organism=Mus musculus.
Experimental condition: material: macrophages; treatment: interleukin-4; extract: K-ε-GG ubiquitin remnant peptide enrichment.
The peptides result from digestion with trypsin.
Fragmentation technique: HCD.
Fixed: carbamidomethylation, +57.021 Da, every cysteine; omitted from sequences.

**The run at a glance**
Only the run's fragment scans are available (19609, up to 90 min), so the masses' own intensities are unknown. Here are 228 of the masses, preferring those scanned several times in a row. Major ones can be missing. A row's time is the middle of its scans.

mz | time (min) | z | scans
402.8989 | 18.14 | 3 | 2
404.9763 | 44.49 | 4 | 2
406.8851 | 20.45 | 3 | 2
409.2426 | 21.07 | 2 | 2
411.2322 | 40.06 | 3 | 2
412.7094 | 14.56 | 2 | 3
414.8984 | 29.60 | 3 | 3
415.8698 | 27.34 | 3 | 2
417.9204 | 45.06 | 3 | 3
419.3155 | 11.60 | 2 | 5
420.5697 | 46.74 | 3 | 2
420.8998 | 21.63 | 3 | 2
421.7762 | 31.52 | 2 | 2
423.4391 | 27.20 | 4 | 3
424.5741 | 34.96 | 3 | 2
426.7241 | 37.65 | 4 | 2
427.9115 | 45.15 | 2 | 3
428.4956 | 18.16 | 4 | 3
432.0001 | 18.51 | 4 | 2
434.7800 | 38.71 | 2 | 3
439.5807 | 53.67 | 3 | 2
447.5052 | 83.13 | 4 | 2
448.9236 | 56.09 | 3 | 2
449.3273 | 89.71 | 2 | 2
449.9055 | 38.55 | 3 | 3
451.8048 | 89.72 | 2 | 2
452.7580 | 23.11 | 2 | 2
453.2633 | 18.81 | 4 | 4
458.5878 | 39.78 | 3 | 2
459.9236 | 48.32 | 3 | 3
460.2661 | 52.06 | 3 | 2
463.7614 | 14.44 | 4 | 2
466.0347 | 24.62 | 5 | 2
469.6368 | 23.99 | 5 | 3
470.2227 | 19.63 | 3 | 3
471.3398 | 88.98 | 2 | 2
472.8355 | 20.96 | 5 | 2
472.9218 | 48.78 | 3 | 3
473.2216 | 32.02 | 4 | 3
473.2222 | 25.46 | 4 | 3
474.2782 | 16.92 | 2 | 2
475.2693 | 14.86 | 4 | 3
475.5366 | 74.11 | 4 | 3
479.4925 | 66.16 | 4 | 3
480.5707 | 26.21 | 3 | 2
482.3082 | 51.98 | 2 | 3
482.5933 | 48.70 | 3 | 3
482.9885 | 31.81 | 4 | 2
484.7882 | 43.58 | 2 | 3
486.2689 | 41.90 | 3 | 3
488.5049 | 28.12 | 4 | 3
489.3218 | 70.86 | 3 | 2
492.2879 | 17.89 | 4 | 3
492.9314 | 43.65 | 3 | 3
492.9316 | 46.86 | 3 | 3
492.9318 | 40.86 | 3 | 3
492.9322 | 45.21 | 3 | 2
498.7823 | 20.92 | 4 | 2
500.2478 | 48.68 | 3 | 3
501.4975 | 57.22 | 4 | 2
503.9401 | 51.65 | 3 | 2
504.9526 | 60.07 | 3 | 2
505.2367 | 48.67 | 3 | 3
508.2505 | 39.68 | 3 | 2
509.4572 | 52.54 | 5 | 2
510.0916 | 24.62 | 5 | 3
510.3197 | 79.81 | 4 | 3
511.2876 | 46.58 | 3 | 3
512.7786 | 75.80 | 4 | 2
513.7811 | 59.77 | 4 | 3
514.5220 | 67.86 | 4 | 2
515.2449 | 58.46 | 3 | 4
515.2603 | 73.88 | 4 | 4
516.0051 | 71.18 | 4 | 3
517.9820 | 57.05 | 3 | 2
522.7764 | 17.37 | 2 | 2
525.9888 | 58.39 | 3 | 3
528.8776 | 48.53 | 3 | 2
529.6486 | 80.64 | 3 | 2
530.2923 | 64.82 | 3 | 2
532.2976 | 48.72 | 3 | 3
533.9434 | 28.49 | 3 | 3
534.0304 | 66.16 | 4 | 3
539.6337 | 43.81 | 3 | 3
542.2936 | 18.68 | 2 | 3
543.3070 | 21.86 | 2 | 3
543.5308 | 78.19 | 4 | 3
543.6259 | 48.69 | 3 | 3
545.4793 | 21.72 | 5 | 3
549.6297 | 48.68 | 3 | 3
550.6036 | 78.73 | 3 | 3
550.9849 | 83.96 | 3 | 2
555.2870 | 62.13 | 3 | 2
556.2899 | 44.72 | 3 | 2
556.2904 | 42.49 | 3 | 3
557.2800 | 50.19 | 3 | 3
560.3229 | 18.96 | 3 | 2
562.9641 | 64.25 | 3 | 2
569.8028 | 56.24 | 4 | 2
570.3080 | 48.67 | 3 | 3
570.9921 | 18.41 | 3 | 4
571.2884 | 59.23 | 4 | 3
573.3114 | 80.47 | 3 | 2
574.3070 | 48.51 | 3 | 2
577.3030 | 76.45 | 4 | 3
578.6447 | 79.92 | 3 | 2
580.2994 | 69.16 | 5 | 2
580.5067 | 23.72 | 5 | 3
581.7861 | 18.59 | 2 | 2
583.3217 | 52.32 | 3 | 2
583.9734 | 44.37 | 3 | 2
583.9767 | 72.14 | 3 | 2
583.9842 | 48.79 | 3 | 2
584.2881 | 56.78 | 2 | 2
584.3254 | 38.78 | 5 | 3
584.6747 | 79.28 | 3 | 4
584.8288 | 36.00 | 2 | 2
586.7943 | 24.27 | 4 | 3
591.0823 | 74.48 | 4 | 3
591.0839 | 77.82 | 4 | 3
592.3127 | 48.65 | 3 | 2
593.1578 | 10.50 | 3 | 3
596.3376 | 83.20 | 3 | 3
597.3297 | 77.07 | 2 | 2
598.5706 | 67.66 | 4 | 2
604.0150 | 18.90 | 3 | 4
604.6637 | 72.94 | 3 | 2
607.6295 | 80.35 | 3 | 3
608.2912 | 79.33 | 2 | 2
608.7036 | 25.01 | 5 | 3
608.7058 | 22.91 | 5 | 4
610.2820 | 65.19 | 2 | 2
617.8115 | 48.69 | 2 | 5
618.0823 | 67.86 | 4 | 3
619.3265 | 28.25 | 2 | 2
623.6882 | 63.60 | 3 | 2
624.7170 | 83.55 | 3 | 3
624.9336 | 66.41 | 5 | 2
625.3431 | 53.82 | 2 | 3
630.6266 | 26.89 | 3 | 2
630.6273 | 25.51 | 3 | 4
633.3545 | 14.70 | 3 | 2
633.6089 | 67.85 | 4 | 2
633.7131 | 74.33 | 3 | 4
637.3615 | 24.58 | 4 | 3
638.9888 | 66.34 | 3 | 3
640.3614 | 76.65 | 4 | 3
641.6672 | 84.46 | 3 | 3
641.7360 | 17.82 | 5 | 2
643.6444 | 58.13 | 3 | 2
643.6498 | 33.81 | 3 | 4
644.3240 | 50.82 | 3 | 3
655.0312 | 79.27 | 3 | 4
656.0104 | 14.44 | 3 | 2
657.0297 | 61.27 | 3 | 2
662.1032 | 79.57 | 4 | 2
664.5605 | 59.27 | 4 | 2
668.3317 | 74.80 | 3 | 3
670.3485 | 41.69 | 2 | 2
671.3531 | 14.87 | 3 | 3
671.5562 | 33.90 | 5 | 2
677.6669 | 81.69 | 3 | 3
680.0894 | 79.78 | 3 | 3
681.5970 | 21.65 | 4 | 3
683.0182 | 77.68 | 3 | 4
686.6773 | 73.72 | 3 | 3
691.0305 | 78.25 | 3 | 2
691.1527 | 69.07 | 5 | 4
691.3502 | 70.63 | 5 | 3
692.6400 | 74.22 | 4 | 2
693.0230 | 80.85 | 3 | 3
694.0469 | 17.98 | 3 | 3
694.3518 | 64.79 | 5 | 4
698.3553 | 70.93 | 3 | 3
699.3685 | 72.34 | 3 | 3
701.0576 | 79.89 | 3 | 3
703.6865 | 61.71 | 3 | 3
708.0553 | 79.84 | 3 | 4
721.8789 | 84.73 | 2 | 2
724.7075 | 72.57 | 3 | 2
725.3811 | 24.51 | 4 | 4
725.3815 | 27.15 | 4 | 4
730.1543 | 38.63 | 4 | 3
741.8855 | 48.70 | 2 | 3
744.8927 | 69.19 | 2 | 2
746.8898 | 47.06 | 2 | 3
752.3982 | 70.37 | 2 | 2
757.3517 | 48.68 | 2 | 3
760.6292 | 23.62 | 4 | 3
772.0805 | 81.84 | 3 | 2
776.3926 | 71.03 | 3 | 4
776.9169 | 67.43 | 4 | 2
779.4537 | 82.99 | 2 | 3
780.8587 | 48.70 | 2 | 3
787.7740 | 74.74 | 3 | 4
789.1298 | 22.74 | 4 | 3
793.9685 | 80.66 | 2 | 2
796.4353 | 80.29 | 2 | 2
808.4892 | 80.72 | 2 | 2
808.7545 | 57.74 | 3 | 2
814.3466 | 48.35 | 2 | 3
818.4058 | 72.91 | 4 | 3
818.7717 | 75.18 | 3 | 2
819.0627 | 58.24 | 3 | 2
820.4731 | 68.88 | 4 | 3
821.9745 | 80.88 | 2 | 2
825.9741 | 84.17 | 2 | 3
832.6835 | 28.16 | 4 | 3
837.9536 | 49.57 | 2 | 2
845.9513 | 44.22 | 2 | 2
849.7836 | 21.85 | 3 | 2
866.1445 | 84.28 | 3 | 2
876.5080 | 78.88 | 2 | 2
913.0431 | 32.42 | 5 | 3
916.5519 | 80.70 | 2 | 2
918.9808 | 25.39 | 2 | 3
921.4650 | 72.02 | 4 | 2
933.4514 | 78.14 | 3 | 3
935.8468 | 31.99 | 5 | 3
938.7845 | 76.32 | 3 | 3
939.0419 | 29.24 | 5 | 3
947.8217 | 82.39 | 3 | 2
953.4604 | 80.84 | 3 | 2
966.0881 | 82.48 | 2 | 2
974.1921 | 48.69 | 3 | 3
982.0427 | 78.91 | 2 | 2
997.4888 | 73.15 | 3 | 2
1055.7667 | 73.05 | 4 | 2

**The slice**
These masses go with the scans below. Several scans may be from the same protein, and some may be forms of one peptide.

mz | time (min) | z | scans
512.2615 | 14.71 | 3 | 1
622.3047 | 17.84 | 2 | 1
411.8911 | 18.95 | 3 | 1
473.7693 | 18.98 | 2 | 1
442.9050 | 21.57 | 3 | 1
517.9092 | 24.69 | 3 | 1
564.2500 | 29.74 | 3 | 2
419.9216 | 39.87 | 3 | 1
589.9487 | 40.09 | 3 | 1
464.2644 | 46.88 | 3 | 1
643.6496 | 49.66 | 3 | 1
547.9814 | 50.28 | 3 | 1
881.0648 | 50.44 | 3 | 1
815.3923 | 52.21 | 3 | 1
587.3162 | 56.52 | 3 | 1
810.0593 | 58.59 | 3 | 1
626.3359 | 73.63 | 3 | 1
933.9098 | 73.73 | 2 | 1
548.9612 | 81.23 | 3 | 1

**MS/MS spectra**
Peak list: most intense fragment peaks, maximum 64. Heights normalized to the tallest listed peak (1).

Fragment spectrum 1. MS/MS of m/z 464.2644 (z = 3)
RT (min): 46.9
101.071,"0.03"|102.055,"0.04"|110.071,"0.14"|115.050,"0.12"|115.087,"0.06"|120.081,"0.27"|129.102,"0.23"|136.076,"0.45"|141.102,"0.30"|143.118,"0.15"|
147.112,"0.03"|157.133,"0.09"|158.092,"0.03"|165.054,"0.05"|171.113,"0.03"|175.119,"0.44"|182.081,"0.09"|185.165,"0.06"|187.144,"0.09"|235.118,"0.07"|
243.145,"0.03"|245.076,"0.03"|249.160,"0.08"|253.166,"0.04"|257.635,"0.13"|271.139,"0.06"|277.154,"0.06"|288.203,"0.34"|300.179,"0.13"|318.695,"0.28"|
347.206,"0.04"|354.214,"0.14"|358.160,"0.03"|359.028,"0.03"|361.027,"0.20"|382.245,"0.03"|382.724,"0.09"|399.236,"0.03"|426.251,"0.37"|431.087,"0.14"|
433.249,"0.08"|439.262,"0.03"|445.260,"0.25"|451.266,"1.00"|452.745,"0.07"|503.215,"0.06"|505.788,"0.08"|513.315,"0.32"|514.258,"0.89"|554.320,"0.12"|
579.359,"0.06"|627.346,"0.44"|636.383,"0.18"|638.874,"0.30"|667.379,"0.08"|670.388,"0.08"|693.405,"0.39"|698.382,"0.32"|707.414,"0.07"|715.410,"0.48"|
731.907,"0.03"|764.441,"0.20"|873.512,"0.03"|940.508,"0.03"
Labelled peaks:
m/z 175.119: y_1 +R
m/z 288.203: y_2 +L
m/z 451.266: y_3 +Y
m/z 693.405: y_4 +K(gg)
m/z 347.206: y_4^2
m/z 764.441: y_5 +A
m/z 382.724: y_5^2
m/z 439.262: y_6^2 +I
m/z 399.236: b_3 +IRE
m/z 514.258: b_4 +D
m/z 257.635: b_4^2
m/z 627.346: b_5 +I
m/z 698.382: b_6 +A
m/z 158.092: y_1-17
m/z 253.166: b_2-17
m/z 670.388: a_6
m/z 245.076: int ED
m/z 249.160: int YL-28
m/z 277.154: int YL
m/z 358.160: int EDI
m/z 102.055: immonium E
m/z 136.076: immonium Y
Leading candidate: IREDIAK(gg)YLR (99%)
Protein: Pre-mRNA-splicing factor SLU7 (Slu7, Q8BHJ9)

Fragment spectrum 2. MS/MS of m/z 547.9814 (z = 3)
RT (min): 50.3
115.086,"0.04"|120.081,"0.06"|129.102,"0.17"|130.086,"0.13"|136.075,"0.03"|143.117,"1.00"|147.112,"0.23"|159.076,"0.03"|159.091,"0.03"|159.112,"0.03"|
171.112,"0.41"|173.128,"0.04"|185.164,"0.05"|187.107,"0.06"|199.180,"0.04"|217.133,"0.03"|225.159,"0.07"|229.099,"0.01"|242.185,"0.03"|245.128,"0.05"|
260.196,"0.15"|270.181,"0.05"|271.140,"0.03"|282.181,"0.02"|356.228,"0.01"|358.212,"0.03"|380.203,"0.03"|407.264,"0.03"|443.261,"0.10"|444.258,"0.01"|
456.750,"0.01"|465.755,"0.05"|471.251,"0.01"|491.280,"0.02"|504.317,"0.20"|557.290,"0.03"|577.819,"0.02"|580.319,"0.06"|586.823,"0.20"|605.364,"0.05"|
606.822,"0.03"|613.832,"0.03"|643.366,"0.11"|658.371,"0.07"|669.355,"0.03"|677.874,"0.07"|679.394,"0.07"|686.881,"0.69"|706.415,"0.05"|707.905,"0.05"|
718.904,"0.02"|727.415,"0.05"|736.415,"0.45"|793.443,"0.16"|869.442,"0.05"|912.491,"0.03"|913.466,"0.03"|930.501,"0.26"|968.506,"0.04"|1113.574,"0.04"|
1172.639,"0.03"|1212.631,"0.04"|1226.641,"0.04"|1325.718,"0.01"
Labelled peaks:
m/z 147.112: y_1 +K
m/z 260.196: y_2 +L
m/z 407.264: y_3 +F
m/z 504.317: y_4 +P
m/z 605.364: y_5 +T
m/z 706.415: y_6 +T
m/z 793.443: y_7 +S
m/z 930.501: y_8 +H
m/z 465.755: y_8^2
m/z 1172.639: y_9 +K(gg)
m/z 586.823: y_9^2
m/z 643.366: y_10^2 +L
m/z 686.881: y_11^2 +S
m/z 736.415: y_12^2 +V
m/z 491.280: y_12^3
m/z 171.112: b_2 +GL
m/z 270.181: b_3 +V
m/z 129.102: y_1-18
m/z 130.086: y_1-17
m/z 912.491: y_8-18
m/z 456.750: y_8-18^2
m/z 577.819: y_9-18^2
m/z 677.874: y_11-18^2
m/z 727.415: y_12-18^2
m/z 143.117: a_2
m/z 242.185: a_3
m/z 159.112: int VS-28
m/z 187.107: int VS
m/z 217.133: int PF-28
m/z 245.128: int PF
m/z 356.228: int LK(gg)
m/z 358.212: int PFL
m/z 380.203: int K(gg)H
m/z 443.261: int SLK(gg)
m/z 580.319: int SLK(gg)H
m/z 120.081: immonium F
Leading candidate: GLVSLK(gg)HSTTPFLK (99%)
Protein: Asparagine synthetase [glutamine-hydrolyzing] (Asns, Q61024)

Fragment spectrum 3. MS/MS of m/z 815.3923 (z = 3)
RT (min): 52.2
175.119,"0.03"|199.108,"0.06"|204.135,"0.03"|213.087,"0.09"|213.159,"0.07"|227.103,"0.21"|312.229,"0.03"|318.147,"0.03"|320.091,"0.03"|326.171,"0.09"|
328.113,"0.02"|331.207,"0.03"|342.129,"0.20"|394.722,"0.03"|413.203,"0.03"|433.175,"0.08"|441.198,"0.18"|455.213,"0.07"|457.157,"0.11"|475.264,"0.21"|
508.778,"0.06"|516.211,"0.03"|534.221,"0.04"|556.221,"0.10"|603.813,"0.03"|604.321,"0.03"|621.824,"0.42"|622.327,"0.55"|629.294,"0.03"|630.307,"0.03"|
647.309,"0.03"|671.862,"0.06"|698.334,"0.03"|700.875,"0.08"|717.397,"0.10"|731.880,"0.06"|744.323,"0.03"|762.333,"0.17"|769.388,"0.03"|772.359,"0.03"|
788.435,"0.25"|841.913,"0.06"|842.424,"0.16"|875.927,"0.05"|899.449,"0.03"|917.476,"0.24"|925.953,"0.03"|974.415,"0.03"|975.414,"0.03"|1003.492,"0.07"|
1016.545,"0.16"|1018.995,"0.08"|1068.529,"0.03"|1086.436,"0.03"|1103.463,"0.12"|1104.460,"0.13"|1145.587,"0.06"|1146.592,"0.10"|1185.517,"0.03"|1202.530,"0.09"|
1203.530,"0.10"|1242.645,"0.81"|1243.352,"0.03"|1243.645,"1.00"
Labelled peaks:
m/z 175.119: y_1 +R
m/z 331.207: y_3 +GV
m/z 475.264: y_5 +GS
m/z 717.397: y_6 +K(gg)
m/z 788.435: y_7 +A
m/z 394.722: y_7^2
m/z 917.476: y_8 +E
m/z 1016.545: y_9 +V
m/z 508.778: y_9^2
m/z 1145.587: y_10 +E
m/z 1242.645: y_11 +P
m/z 621.824: y_11^2
m/z 841.913: y_15^2
m/z 899.449: y_16^2 +D
m/z 318.147: b_3 +LGM(ox)
m/z 433.175: b_4 +D
m/z 534.221: b_5 +T
m/z 647.309: b_6 +L
m/z 762.333: b_7 +D
m/z 974.415: b_9 +PD
m/z 1103.463: b_10 +E
m/z 1202.530: b_11 +V
m/z 516.211: b_5-18
m/z 629.294: b_6-18
m/z 698.334: b_7-64
m/z 744.323: b_7-18
m/z 199.108: int PE-28
m/z 213.087: int DP
m/z 227.103: int PE
m/z 320.091: int GM(ox)D
m/z 326.171: int LDP
m/z 328.113: int DPD
m/z 342.129: int PDE
m/z 441.198: int LDPD
m/z 455.213: int EVPE
m/z 457.157: int DPDE
m/z 622.327: y_11^2 13C
m/z 975.414: b_9 13C
m/z 1104.460: b_10 13C
m/z 1203.530: b_11 13C
m/z 1243.645: y_11 13C
Leading candidate: LGM(ox)DTLDPDEVPEVEAK(gg)GSGVR (99%)
Protein: X-box-binding protein 1 (Xbp1, O35426)

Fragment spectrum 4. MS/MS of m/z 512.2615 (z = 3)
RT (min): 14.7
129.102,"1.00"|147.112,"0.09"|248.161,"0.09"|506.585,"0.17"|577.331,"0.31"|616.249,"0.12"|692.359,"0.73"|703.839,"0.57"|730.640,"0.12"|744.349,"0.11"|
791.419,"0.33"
Labelled peaks:
m/z 147.112: y_1 +K
m/z 248.161: y_2 +T
m/z 577.331: y_4 +SK(gg)
m/z 692.359: y_5 +D
m/z 791.419: y_6 +V
m/z 703.839: y_11^2
m/z 616.249: b_5
m/z 744.349: b_6 +K
m/z 129.102: y_1-18
m/z 506.585: parent-17^3
Leading candidate: KDENEKVDSK(gg)TK (99%)
Protein: Motile sperm domain-containing protein 2 (Mospd2, Q9CWP6)

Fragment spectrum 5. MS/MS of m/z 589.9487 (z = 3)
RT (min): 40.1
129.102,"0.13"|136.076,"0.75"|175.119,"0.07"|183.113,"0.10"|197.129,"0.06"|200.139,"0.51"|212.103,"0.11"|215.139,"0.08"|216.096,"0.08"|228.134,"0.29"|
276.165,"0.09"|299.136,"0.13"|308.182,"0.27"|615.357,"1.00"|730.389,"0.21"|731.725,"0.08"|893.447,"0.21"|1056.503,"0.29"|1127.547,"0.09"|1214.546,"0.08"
Labelled peaks:
m/z 175.119: y_1 +R
m/z 276.165: y_2 +T
m/z 615.357: y_4 +PK(gg)
m/z 308.182: y_4^2
m/z 730.389: y_5 +D
m/z 893.447: y_6 +Y
m/z 1056.503: y_7 +Y
m/z 1127.547: y_8 +A
m/z 228.134: b_2 +NL
m/z 200.139: a_2
m/z 212.103: int PN
m/z 299.136: int PNS
m/z 136.076: immonium Y
Leading candidate: NLDPNSAYYDPK(gg)TR (99%)
Protein: Pre-mRNA-splicing factor SLU7 (Slu7, Q8BHJ9)

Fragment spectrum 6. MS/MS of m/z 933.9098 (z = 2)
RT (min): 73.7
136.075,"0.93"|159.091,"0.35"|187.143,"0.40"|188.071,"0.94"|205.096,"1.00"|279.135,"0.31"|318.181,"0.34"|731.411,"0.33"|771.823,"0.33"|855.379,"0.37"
Labelled peaks:
m/z 205.096: y_1 +W
m/z 318.181: y_2 +I
m/z 855.379: b_6
m/z 136.075: immonium Y
m/z 159.091: immonium W
Leading candidate: K(gg)GNFFM(ox)GGSDGGYTIW (60%)
Protein: DAZ-associated protein 2 (Dazap2, Q9DCP9), if the peptide is right

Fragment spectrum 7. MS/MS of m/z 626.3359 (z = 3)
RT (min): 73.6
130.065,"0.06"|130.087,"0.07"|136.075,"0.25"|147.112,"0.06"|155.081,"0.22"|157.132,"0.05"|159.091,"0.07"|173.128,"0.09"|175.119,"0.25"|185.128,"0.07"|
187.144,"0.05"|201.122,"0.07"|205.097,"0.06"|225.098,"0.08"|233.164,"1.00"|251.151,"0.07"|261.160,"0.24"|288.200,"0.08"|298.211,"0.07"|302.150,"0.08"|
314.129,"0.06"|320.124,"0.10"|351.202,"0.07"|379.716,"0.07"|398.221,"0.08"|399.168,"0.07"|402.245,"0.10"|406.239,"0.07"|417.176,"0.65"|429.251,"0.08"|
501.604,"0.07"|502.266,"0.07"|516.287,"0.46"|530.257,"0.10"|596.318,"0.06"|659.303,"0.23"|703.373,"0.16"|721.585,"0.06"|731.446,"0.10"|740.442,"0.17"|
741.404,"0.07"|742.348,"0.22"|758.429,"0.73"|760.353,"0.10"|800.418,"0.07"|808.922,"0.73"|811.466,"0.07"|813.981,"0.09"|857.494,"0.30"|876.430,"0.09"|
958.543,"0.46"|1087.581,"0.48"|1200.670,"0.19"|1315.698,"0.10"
Labelled peaks:
m/z 175.119: y_1 +R
m/z 288.200: y_2 +L
m/z 402.245: y_3 +N
m/z 516.287: y_4 +N
m/z 758.429: y_5 +K(gg)
m/z 379.716: y_5^2
m/z 857.494: y_6 +V
m/z 429.251: y_6^2
m/z 958.543: y_7 +T
m/z 1087.581: y_8 +E
m/z 1200.670: y_9 +L
m/z 1315.698: y_10 +D
m/z 808.922: y_13^2 +PGF
m/z 261.160: b_2 +LF
m/z 741.404: y_5-17
m/z 233.164: a_2
m/z 155.081: int PG
m/z 173.128: int TV-28
m/z 201.122: int TV
m/z 205.097: int GF
m/z 302.150: int FPG
m/z 320.124: int GFD
m/z 417.176: int PGFD
m/z 530.257: int PGFDL
m/z 659.303: int PGFDLE
Leading candidate: LFPGFDLETVK(gg)NNLR (99%)
Protein: Asparagine synthetase [glutamine-hydrolyzing] (Asns, Q61024)

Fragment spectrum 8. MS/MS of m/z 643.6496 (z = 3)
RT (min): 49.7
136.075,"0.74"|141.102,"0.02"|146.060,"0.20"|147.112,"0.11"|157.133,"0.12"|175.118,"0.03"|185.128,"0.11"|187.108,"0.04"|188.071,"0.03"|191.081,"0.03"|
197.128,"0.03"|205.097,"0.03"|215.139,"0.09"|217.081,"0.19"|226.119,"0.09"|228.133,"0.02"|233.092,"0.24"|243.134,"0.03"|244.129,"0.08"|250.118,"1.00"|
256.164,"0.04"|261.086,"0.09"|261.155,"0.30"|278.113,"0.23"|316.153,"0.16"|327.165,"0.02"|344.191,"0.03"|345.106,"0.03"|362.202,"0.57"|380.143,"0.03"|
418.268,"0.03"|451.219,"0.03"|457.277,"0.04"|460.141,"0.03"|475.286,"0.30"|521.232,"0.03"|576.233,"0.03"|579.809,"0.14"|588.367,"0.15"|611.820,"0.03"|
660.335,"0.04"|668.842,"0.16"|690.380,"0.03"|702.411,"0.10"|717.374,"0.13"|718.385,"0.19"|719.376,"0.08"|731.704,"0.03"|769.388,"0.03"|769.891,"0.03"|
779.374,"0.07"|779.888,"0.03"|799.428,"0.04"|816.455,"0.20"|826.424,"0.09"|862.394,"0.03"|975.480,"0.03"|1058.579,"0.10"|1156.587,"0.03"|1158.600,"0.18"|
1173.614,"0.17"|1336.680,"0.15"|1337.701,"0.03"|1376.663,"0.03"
Labelled peaks:
m/z 147.112: y_1 +K
m/z 261.155: y_2 +N
m/z 362.202: y_3 +T
m/z 475.286: y_4 +L
m/z 588.367: y_5 +L
m/z 702.411: y_6 +N
m/z 816.455: y_7 +N
m/z 1058.579: y_8 +K(gg)
m/z 1173.614: y_9 +D
m/z 1336.680: y_10 +Y
m/z 668.842: y_10^2
m/z 718.385: y_11^2 +V
m/z 826.424: y_13^2 +TD
m/z 278.113: b_2 +NY
m/z 244.129: y_2-17
m/z 344.191: y_3-18
m/z 457.277: y_4-18
m/z 799.428: y_7-17
m/z 1156.587: y_9-17
m/z 660.335: y_10-17^2
m/z 261.086: b_2-17
m/z 576.233: b_5-17
m/z 250.118: a_2
m/z 197.128: int LT-18
m/z 215.139: int LT
m/z 217.081: int TD
m/z 228.133: int NL
m/z 380.143: int YTD
m/z 521.232: int YDK(gg)
m/z 136.075: immonium Y
Leading candidate: NYTDVYDK(gg)NNLLTNK (99%)
Protein: Guanine deaminase (Gda, Q9R111)

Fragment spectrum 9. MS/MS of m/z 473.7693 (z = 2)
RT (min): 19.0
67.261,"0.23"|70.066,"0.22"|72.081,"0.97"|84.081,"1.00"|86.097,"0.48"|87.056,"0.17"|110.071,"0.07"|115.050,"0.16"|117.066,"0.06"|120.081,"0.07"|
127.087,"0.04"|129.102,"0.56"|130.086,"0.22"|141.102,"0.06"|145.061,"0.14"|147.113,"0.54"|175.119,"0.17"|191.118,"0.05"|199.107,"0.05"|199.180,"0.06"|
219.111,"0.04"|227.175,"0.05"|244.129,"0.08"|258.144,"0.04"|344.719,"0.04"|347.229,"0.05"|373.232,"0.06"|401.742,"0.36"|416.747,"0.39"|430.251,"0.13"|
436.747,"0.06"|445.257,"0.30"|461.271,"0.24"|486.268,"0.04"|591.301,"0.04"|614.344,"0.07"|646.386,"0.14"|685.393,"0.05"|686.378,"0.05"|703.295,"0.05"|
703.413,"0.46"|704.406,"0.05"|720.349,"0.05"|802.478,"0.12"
Labelled peaks:
m/z 147.113: y_1 +K
m/z 347.229: y_3 +SL
m/z 461.271: y_4 +N
m/z 703.413: y_5 +K(gg)
m/z 802.478: y_6 +V
m/z 401.742: y_6^2
m/z 430.251: y_7^2 +G
m/z 145.061: b_2 +SG
m/z 244.129: b_3 +V
m/z 486.268: b_4 +K(gg)
m/z 129.102: y_1-18
m/z 130.086: y_1-17
m/z 685.393: y_5-18
m/z 686.378: y_5-17
m/z 117.066: a_2
m/z 72.081: immonium V
m/z 84.081: immonium K-17
m/z 86.097: immonium L/I
m/z 87.056: immonium N
Leading candidate: SGVK(gg)NSLK (99%)
Protein: Plasma membrane calcium-transporting ATPase 1 (Atp2b1, G5E829)

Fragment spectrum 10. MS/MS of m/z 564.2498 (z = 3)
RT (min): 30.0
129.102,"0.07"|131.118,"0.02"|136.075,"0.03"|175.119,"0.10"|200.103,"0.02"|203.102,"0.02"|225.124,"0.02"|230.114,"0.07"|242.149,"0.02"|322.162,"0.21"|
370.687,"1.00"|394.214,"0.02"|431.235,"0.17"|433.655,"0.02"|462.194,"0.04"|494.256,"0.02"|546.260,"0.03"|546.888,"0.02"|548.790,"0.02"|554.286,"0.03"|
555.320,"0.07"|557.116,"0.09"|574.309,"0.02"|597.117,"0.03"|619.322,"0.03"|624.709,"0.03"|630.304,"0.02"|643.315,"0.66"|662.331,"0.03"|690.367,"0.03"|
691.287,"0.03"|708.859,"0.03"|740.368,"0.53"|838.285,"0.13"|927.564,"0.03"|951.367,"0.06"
Labelled peaks:
m/z 175.119: y_1 +R
m/z 643.315: y_5
m/z 322.162: y_5^2
m/z 740.368: y_6 +P
m/z 370.687: y_6^2
m/z 951.367: b_8
m/z 136.075: immonium Y
Leading candidate: MNGYCLPDPFFSSR (30%)
Protein: Acetyl-CoA carboxylase 1 (Acaca, Q5SWU9), if the peptide is right

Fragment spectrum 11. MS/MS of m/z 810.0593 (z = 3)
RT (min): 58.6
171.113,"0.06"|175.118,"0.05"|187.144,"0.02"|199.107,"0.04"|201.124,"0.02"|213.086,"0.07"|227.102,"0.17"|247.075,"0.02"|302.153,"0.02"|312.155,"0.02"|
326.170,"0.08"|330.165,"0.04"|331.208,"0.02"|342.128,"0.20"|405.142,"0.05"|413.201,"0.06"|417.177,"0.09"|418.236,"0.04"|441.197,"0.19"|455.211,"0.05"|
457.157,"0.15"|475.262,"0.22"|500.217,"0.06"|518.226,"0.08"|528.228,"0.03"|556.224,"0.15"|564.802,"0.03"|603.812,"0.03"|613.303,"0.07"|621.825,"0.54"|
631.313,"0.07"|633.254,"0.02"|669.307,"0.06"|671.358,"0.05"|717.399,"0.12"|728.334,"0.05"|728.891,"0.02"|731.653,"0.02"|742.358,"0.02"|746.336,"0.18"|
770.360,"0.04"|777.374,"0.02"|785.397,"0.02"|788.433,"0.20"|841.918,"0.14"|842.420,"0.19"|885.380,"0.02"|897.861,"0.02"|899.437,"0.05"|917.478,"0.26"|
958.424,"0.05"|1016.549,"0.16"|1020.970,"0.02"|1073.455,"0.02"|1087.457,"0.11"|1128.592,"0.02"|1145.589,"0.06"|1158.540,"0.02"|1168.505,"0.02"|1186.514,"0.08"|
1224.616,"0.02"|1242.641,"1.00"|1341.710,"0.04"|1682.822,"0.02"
Compared with scan 3, the neutral mass is about 16.00 Da lighter. The peaks in common include scan 3's y_7, y_8, y_9, y_10, y_11, y_11^2, y_15^2 and y_16^2. Shifted by that mass: scan 3's b_3 to 302.153, b_4 to 417.177, b_5 to 518.226, b_6 to 631.313, b_7 to 746.336.
Labelled peaks:
m/z 175.118: y_1 +R
m/z 331.208: y_3 +GV
m/z 418.236: y_4 +S
m/z 475.262: y_5 +G
m/z 717.399: y_6 +K(gg)
m/z 788.433: y_7 +A
m/z 917.478: y_8 +E
m/z 1016.549: y_9 +V
m/z 1145.589: y_10 +E
m/z 1242.641: y_11 +P
m/z 621.825: y_11^2
m/z 1341.710: y_12 +V
m/z 671.358: y_12^2
m/z 1682.822: y_15 +PDE
m/z 841.918: y_15^2
m/z 899.437: y_16^2 +D
m/z 171.113: b_2 +LG
m/z 302.153: b_3 +M
m/z 417.177: b_4 +D
m/z 518.226: b_5 +T
m/z 631.313: b_6 +L
m/z 746.336: b_7 +D
m/z 958.424: b_9 +PD
m/z 1087.457: b_10 +E
m/z 500.217: b_5-18
m/z 613.303: b_6-18
m/z 728.334: b_7-18
m/z 1168.505: b_11-18
m/z 199.107: int PE-28
m/z 213.086: int DP
m/z 227.102: int PE
m/z 247.075: int MD
m/z 312.155: int DTL-18
m/z 326.170: int LDP
m/z 330.165: int DTL
m/z 342.128: int PDE
m/z 405.142: int GMDT
m/z 441.197: int LDPD
m/z 455.211: int EVPE
m/z 457.157: int DPDE
m/z 842.420: y_15^2 13C
Leading candidate: LGMDTLDPDEVPEVEAK(gg)GSGVR (99%)
Protein: X-box-binding protein 1 (Xbp1, O35426)

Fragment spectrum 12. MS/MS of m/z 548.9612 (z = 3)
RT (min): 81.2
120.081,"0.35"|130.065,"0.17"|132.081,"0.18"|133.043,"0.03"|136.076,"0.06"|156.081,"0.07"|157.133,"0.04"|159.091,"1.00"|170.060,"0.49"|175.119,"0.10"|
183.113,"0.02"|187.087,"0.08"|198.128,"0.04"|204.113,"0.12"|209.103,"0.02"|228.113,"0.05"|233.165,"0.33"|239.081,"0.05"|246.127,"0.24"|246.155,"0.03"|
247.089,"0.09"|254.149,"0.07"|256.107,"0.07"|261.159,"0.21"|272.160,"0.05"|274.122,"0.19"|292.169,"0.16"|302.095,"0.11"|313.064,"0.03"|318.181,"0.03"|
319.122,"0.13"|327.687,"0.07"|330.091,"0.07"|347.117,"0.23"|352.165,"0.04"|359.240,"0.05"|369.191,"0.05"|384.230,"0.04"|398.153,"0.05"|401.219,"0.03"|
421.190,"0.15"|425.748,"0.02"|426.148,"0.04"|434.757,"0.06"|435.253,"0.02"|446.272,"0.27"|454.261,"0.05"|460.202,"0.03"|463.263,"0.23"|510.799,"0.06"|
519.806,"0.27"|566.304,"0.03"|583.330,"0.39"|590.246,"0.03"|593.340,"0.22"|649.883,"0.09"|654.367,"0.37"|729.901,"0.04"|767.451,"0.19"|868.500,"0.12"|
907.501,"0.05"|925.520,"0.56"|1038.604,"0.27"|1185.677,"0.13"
Labelled peaks:
m/z 175.119: y_1 +R
m/z 246.155: y_2 +A
m/z 359.240: y_3 +L
m/z 446.272: y_4 +S
m/z 583.330: y_5 +H
m/z 292.169: y_5^2
m/z 654.367: y_6 +A
m/z 327.687: y_6^2
m/z 767.451: y_7 +L
m/z 384.230: y_7^2
m/z 868.500: y_8 +T
m/z 434.757: y_8^2
m/z 925.520: y_9 +G
m/z 463.263: y_9^2
m/z 1038.604: y_10 +L
m/z 519.806: y_10^2
m/z 1185.677: y_11 +F
m/z 593.340: y_11^2
m/z 649.883: y_12^2 +L
m/z 729.901: y_13^2 +C
m/z 347.117: b_2 +WC
m/z 460.202: b_3 +L
m/z 566.304: y_5-17
m/z 425.748: y_8-18^2
m/z 907.501: y_9-18
m/z 454.261: y_9-18^2
m/z 510.799: y_10-18^2
m/z 319.122: a_2
m/z 209.103: int AH
m/z 233.165: int LF-28
m/z 246.127: int CL-28
m/z 254.149: int LGT-18
m/z 261.159: int LF
m/z 272.160: int LGT
m/z 274.122: int CL
m/z 318.181: int FLG
m/z 421.190: int CLF
m/z 120.081: immonium F
m/z 133.043: immonium C(cam)
m/z 159.091: immonium W
Leading candidate: WCLFLGTLAHSLAR (99%)
Protein: Alpha-N-acetylglucosaminidase (Naglu, O88325)

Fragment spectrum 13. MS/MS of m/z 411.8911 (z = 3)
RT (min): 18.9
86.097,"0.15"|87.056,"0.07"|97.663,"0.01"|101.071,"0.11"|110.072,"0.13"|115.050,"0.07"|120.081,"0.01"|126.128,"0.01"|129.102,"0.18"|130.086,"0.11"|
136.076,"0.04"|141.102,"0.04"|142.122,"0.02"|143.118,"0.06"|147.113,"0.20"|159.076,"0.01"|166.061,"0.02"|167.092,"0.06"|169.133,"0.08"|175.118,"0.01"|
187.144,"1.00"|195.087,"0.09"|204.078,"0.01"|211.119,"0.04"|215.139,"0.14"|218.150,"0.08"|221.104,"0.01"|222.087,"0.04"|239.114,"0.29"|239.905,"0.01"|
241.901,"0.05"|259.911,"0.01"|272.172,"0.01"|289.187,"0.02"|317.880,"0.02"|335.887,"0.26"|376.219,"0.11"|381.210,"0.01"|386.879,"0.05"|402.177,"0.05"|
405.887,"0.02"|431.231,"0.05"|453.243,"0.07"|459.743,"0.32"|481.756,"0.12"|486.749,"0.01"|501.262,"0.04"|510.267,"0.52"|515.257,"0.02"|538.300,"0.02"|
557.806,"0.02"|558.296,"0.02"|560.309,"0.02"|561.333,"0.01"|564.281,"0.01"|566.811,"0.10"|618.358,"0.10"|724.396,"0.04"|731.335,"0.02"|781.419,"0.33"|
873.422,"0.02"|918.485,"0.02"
Labelled peaks:
m/z 147.113: y_1 +K
m/z 218.150: y_2 +A
m/z 289.187: y_3 +A
m/z 376.219: y_4 +S
m/z 618.358: y_5 +K(gg)
m/z 781.419: y_6 +Y
m/z 918.485: y_7 +H
m/z 459.743: y_7^2
m/z 510.267: y_8^2 +T
m/z 566.811: y_9^2 +L
m/z 215.139: b_2 +TL
m/z 453.243: b_4 +TH
m/z 129.102: y_1-18
m/z 130.086: y_1-17
m/z 501.262: y_8-18^2
m/z 557.806: y_9-18^2
m/z 558.296: y_9-17^2
m/z 187.144: a_2
m/z 405.887: parent-18^3
m/z 159.076: int SA
m/z 211.119: int TH-28
m/z 221.104: int TH-18
m/z 239.114: int TH
m/z 402.177: int THY
m/z 564.281: int YK(gg)SA
m/z 86.097: immonium L/I
m/z 110.072: immonium H
m/z 136.076: immonium Y
Leading candidate: TLTHYK(gg)SAAK (99%)
Protein: Asparagine synthetase [glutamine-hydrolyzing] (Asns, Q61024)

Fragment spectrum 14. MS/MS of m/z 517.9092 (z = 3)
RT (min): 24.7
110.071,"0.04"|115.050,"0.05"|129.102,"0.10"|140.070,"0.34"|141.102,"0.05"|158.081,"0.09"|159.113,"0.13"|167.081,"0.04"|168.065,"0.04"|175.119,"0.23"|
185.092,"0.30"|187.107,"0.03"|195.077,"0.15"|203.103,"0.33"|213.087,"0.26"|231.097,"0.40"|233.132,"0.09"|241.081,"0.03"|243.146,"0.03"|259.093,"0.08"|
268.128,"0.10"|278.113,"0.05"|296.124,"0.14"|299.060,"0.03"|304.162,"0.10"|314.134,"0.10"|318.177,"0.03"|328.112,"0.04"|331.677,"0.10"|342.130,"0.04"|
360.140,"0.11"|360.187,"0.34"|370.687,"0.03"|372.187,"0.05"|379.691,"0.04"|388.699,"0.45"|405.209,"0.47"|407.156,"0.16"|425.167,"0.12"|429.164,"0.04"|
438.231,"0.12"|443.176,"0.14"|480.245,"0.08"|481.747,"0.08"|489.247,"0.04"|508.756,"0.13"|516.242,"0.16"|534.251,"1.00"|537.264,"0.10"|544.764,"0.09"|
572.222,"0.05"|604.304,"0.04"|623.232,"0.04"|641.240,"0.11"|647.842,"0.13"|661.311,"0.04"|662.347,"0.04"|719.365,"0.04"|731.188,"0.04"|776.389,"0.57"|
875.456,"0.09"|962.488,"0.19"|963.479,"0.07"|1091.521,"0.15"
Labelled peaks:
m/z 175.119: y_1 +R
m/z 304.162: y_2 +E
m/z 405.209: y_3 +T
m/z 534.251: y_4 +E
m/z 776.389: y_5 +K(gg)
m/z 388.699: y_5^2
m/z 875.456: y_6 +V
m/z 438.231: y_6^2
m/z 962.488: y_7 +S
m/z 481.747: y_7^2
m/z 1091.521: y_8 +E
m/z 661.311: y_10^2 +TE
m/z 231.097: b_2 +ET
m/z 516.242: y_4-18
m/z 379.691: y_5-18^2
m/z 537.264: y_8-18^2
m/z 213.087: b_2-18
m/z 314.134: b_3-18
m/z 443.176: b_4-18
m/z 572.222: b_5-18
m/z 203.103: a_2
m/z 159.113: int SV-28
m/z 187.107: int SV
m/z 241.081: int EE-18
m/z 259.093: int EE
m/z 342.130: int TEE-18
m/z 360.140: int TEE
m/z 372.187: int K(gg)E
Leading candidate: ETTEESVK(gg)ETER (99%)
Protein: Guanine deaminase (Gda, Q9R111)

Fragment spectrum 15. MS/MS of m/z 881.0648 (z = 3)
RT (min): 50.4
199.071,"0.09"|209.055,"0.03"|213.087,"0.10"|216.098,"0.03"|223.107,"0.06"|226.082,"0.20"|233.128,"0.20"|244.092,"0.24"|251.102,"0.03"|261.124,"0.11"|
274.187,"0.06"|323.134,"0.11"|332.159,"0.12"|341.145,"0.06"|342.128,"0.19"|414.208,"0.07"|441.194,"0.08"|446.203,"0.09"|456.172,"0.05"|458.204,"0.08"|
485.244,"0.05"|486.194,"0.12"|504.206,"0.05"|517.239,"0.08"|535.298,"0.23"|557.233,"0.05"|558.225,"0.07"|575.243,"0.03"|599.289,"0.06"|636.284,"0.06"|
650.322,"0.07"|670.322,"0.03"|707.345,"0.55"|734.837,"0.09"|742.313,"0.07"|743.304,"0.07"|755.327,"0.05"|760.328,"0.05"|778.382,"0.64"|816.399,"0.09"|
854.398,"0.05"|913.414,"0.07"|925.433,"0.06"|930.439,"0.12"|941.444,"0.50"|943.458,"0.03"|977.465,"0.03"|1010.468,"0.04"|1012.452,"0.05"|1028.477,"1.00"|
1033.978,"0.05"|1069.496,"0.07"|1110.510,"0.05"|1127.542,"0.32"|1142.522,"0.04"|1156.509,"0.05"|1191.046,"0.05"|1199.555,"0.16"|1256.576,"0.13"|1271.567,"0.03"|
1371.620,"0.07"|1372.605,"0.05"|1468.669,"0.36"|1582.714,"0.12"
Labelled peaks:
m/z 274.187: y_2 +VR
m/z 535.298: y_4 +NF
m/z 650.322: y_5 +D
m/z 707.345: y_6 +G
m/z 778.382: y_7 +A
m/z 941.444: y_8 +Y
m/z 1028.477: y_9 +S
m/z 1127.542: y_10 +V
m/z 1256.576: y_11 +E
m/z 1371.620: y_12 +D
m/z 1468.669: y_13 +P
m/z 734.837: y_13^2
m/z 1582.714: y_14 +N
m/z 1033.978: y_18^2
m/z 1069.496: y_19^2 +A
m/z 1199.555: y_21^2 +PY
m/z 244.092: b_2 +EN
m/z 341.145: b_3 +P
m/z 504.206: b_4 +Y
m/z 575.243: b_5 +A
m/z 760.328: b_7 +NA
m/z 1010.468: y_9-18
m/z 1110.510: y_10-17
m/z 1142.522: y_20-17^2
m/z 1191.046: y_21-17^2
m/z 226.082: b_2-18
m/z 323.134: b_3-18
m/z 486.194: b_4-18
m/z 557.233: b_5-18
m/z 742.313: b_7-18
m/z 743.304: b_7-17
m/z 1156.509: b_10-17
m/z 216.098: a_2
m/z 213.087: int PD
m/z 223.107: int SY-28
m/z 233.128: int PY-28
m/z 251.102: int SY
m/z 261.124: int PY
m/z 332.159: int PYA
m/z 342.128: int PDE
m/z 414.208: int GK(gg)N
m/z 441.194: int PDEV
m/z 446.203: int NPYA
m/z 456.172: int NPDE
m/z 485.244: int NAGK(gg)
m/z 517.239: int PYANA
Leading candidate: ENPYANAGK(gg)NPDEVSYAGDNFVR (99%)
Protein: Pre-mRNA-splicing factor SLU7 (Slu7, Q8BHJ9)

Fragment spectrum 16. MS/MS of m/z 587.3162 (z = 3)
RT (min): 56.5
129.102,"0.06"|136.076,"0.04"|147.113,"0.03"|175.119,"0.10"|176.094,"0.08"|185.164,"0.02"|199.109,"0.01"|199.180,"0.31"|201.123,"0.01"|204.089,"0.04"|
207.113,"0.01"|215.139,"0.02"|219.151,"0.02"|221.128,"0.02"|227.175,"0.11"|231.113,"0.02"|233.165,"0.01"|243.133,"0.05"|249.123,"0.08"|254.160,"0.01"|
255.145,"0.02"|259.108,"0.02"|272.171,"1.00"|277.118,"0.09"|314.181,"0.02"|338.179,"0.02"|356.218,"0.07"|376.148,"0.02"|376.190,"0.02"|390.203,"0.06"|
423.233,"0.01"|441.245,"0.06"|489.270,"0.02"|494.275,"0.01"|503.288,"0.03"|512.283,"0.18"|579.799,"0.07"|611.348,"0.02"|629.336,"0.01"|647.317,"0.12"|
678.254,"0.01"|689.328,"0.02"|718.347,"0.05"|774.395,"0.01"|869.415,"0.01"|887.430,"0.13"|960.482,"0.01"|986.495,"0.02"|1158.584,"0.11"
Labelled peaks:
m/z 175.119: y_1 +R
m/z 272.171: y_2 +P
m/z 647.317: y_5 +PYD
m/z 718.347: y_6 +A
m/z 960.482: y_7 +K(gg)
m/z 1158.584: y_9 +PT
m/z 579.799: y_9^2
m/z 629.336: y_10^2 +V
m/z 227.175: b_2 +II
m/z 356.218: b_3 +E
m/z 503.288: b_4 +F
m/z 254.160: y_2-18
m/z 255.145: y_2-17
m/z 199.180: a_2
m/z 199.109: int PT
m/z 215.139: int IE-28
m/z 243.133: int IE
m/z 249.123: int EF-28
m/z 259.108: int EF-18
m/z 277.118: int EF
m/z 314.181: int K(gg)A
m/z 376.148: int PYD
m/z 390.203: int IEF
m/z 423.233: int PTK(gg)-18
m/z 441.245: int PTK(gg)
m/z 489.270: int IEFV
m/z 512.283: int PTK(gg)A
m/z 136.076: immonium Y
Leading candidate: IIEFVPTK(gg)APYDPR (99%)
Protein: Acetyl-CoA carboxylase 1 (Acaca, Q5SWU9)

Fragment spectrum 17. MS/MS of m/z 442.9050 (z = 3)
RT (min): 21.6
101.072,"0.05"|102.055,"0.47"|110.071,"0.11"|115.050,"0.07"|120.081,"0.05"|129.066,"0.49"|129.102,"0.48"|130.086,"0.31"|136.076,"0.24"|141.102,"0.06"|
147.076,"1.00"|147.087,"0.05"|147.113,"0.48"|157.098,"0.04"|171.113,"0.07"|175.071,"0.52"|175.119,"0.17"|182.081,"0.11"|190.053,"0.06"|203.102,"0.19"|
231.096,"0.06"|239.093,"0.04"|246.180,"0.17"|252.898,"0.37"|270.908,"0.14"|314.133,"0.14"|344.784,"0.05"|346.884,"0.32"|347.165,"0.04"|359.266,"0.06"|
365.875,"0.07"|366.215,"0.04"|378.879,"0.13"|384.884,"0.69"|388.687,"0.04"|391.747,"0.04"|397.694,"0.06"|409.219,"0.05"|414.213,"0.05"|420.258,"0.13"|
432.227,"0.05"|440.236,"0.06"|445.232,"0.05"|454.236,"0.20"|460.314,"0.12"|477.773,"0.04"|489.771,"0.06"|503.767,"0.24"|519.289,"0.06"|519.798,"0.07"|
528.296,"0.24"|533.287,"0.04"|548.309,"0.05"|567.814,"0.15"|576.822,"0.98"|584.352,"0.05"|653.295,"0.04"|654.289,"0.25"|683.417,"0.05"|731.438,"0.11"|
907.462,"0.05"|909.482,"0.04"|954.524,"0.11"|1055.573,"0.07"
Labelled peaks:
m/z 147.113: y_1 +K
m/z 246.180: y_2 +V
m/z 359.266: y_3 +L
m/z 460.314: y_4 +T
m/z 420.258: y_6^2 +K(gg)H
m/z 477.773: y_7^2 +D
m/z 1055.573: y_8 +T
m/z 528.296: y_8^2
m/z 576.822: y_9^2 +P
m/z 384.884: y_9^3
m/z 175.071: b_2 +SS
m/z 129.102: y_1-18
m/z 130.086: y_1-17
m/z 519.289: y_8-18^2
m/z 567.814: y_9-18^2
m/z 147.076: a_2
m/z 314.133: int PTD
m/z 110.071: immonium H
Leading candidate: SSPTDK(gg)HTLVK (99%)
Protein: Plasma membrane calcium-transporting ATPase 1 (Atp2b1, G5E829) (or a close relative)

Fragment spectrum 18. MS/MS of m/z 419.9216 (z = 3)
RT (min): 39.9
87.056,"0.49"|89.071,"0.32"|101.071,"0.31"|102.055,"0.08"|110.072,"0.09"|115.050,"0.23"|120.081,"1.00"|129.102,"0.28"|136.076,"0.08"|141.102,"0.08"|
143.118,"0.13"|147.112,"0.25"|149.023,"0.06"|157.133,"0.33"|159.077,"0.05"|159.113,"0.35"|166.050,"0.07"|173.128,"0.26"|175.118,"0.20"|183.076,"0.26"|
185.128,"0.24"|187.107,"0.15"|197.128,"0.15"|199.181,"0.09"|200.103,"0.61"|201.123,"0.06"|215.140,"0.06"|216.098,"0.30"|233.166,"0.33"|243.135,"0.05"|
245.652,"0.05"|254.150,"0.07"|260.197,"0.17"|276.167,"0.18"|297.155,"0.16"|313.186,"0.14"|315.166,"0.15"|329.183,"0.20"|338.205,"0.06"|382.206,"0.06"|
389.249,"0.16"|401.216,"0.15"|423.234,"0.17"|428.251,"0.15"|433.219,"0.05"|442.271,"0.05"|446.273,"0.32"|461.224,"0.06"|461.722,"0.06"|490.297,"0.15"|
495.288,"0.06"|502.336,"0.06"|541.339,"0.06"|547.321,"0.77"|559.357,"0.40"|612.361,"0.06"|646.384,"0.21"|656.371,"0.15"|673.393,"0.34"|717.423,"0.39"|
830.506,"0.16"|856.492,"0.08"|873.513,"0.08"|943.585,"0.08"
Labelled peaks:
m/z 147.112: y_1 +K
m/z 389.249: y_2 +K(gg)
m/z 446.273: y_3 +G
m/z 547.321: y_4 +T
m/z 646.384: y_5 +V
m/z 717.423: y_6 +A
m/z 830.506: y_7 +L
m/z 943.585: y_8 +L
m/z 187.107: b_2 +VS
m/z 315.166: b_3 +Q
m/z 428.251: b_4 +L
m/z 541.339: b_5 +L
m/z 612.361: b_6 +A
m/z 129.102: y_1-18
m/z 297.155: b_3-18
m/z 159.113: a_2
m/z 329.183: int SQL
m/z 401.216: int TGK(gg)
m/z 101.071: immonium Q
Leading candidate: VSQLLAVTGK(gg)K (99%)
Protein: Isoform 2 of Core-binding factor subunit beta (Cbfb, Q08024-2)

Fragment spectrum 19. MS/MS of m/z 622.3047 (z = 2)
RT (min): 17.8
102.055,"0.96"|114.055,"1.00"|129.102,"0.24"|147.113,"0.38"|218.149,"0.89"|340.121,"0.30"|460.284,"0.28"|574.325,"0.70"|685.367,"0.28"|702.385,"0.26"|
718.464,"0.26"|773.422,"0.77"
Labelled peaks:
m/z 147.113: y_1 +K
m/z 218.149: y_2 +A
m/z 460.284: y_3 +K(gg)
m/z 574.325: y_4 +N
m/z 702.385: y_5 +Q
m/z 773.422: y_6 +A
m/z 114.055: b_1 +(ac)-A
m/z 129.102: y_1-18
m/z 685.367: y_5-17
m/z 102.055: immonium E
Leading candidate: (ac)-AENNAQNK(gg)AK (99%)
Protein: Motile sperm domain-containing protein 2 (Mospd2, Q9CWP6)

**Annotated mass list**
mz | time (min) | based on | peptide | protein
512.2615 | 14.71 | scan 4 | KDENEKVDSK(gg)TK | Mospd2
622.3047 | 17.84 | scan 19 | (ac)-AENNAQNK(gg)AK | Mospd2
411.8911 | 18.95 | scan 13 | TLTHYK(gg)SAAK | Asns
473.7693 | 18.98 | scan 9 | SGVK(gg)NSLK | Atp2b1
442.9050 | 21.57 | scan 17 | SSPTDK(gg)HTLVK | Atp2b1 (or a close relative)
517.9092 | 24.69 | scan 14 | ETTEESVK(gg)ETER | Gda
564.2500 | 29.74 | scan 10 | MNGYCLPDPFFSSR (only a guess) | Acaca, if the peptide is right
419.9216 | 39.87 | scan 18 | VSQLLAVTGK(gg)K | Cbfb
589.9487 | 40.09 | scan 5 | NLDPNSAYYDPK(gg)TR | Slu7
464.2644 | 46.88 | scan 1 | IREDIAK(gg)YLR | Slu7
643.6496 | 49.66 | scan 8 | NYTDVYDK(gg)NNLLTNK | Gda
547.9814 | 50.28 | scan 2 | GLVSLK(gg)HSTTPFLK | Asns
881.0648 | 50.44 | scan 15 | ENPYANAGK(gg)NPDEVSYAGDNFVR | Slu7
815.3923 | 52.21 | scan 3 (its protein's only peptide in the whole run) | LGM(ox)DTLDPDEVPEVEAK(gg)GSGVR | Xbp1 (rests on one peptide)
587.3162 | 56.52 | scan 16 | IIEFVPTK(gg)APYDPR | Acaca
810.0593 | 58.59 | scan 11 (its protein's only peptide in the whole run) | LGMDTLDPDEVPEVEAK(gg)GSGVR | Xbp1 (rests on one peptide)
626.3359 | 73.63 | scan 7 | LFPGFDLETVK(gg)NNLR | Asns
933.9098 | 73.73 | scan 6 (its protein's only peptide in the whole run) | K(gg)GNFFM(ox)GGSDGGYTIW (uncertain) | Dazap2, if the peptide is right (rests on one peptide)
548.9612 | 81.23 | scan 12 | WCLFLGTLAHSLAR | Naglu

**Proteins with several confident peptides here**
- Scans 1, 5 and 15: 3 peptides of Pre-mRNA-splicing factor SLU7 (Slu7, Q8BHJ9). These scans cover residues 267-290 and 294-316 of its 585 residues.
- Scans 2, 7 and 13: 3 peptides of Asparagine synthetase [glutamine-hydrolyzing] (Asns, Q61024). These scans cover residues 163-176, 222-236 and 551-560 of its 561 residues.
- Scans 4 and 19: 2 peptides of Motile sperm domain-containing protein 2 (Mospd2, Q9CWP6). These scans cover residues 2-11 and 303-314 of its 518 residues.
- Scans 8 and 14: 2 peptides of Guanine deaminase (Gda, Q9R111). These scans cover residues 182-193 and 260-274 of its 454 residues.
- Scans 9 and 17: 2 peptides of Plasma membrane calcium-transporting ATPase 1 (Atp2b1, G5E829). These scans cover residues 12-19 and 768-778 of its 1220 residues. 1 of the peptides could also come from a close relative.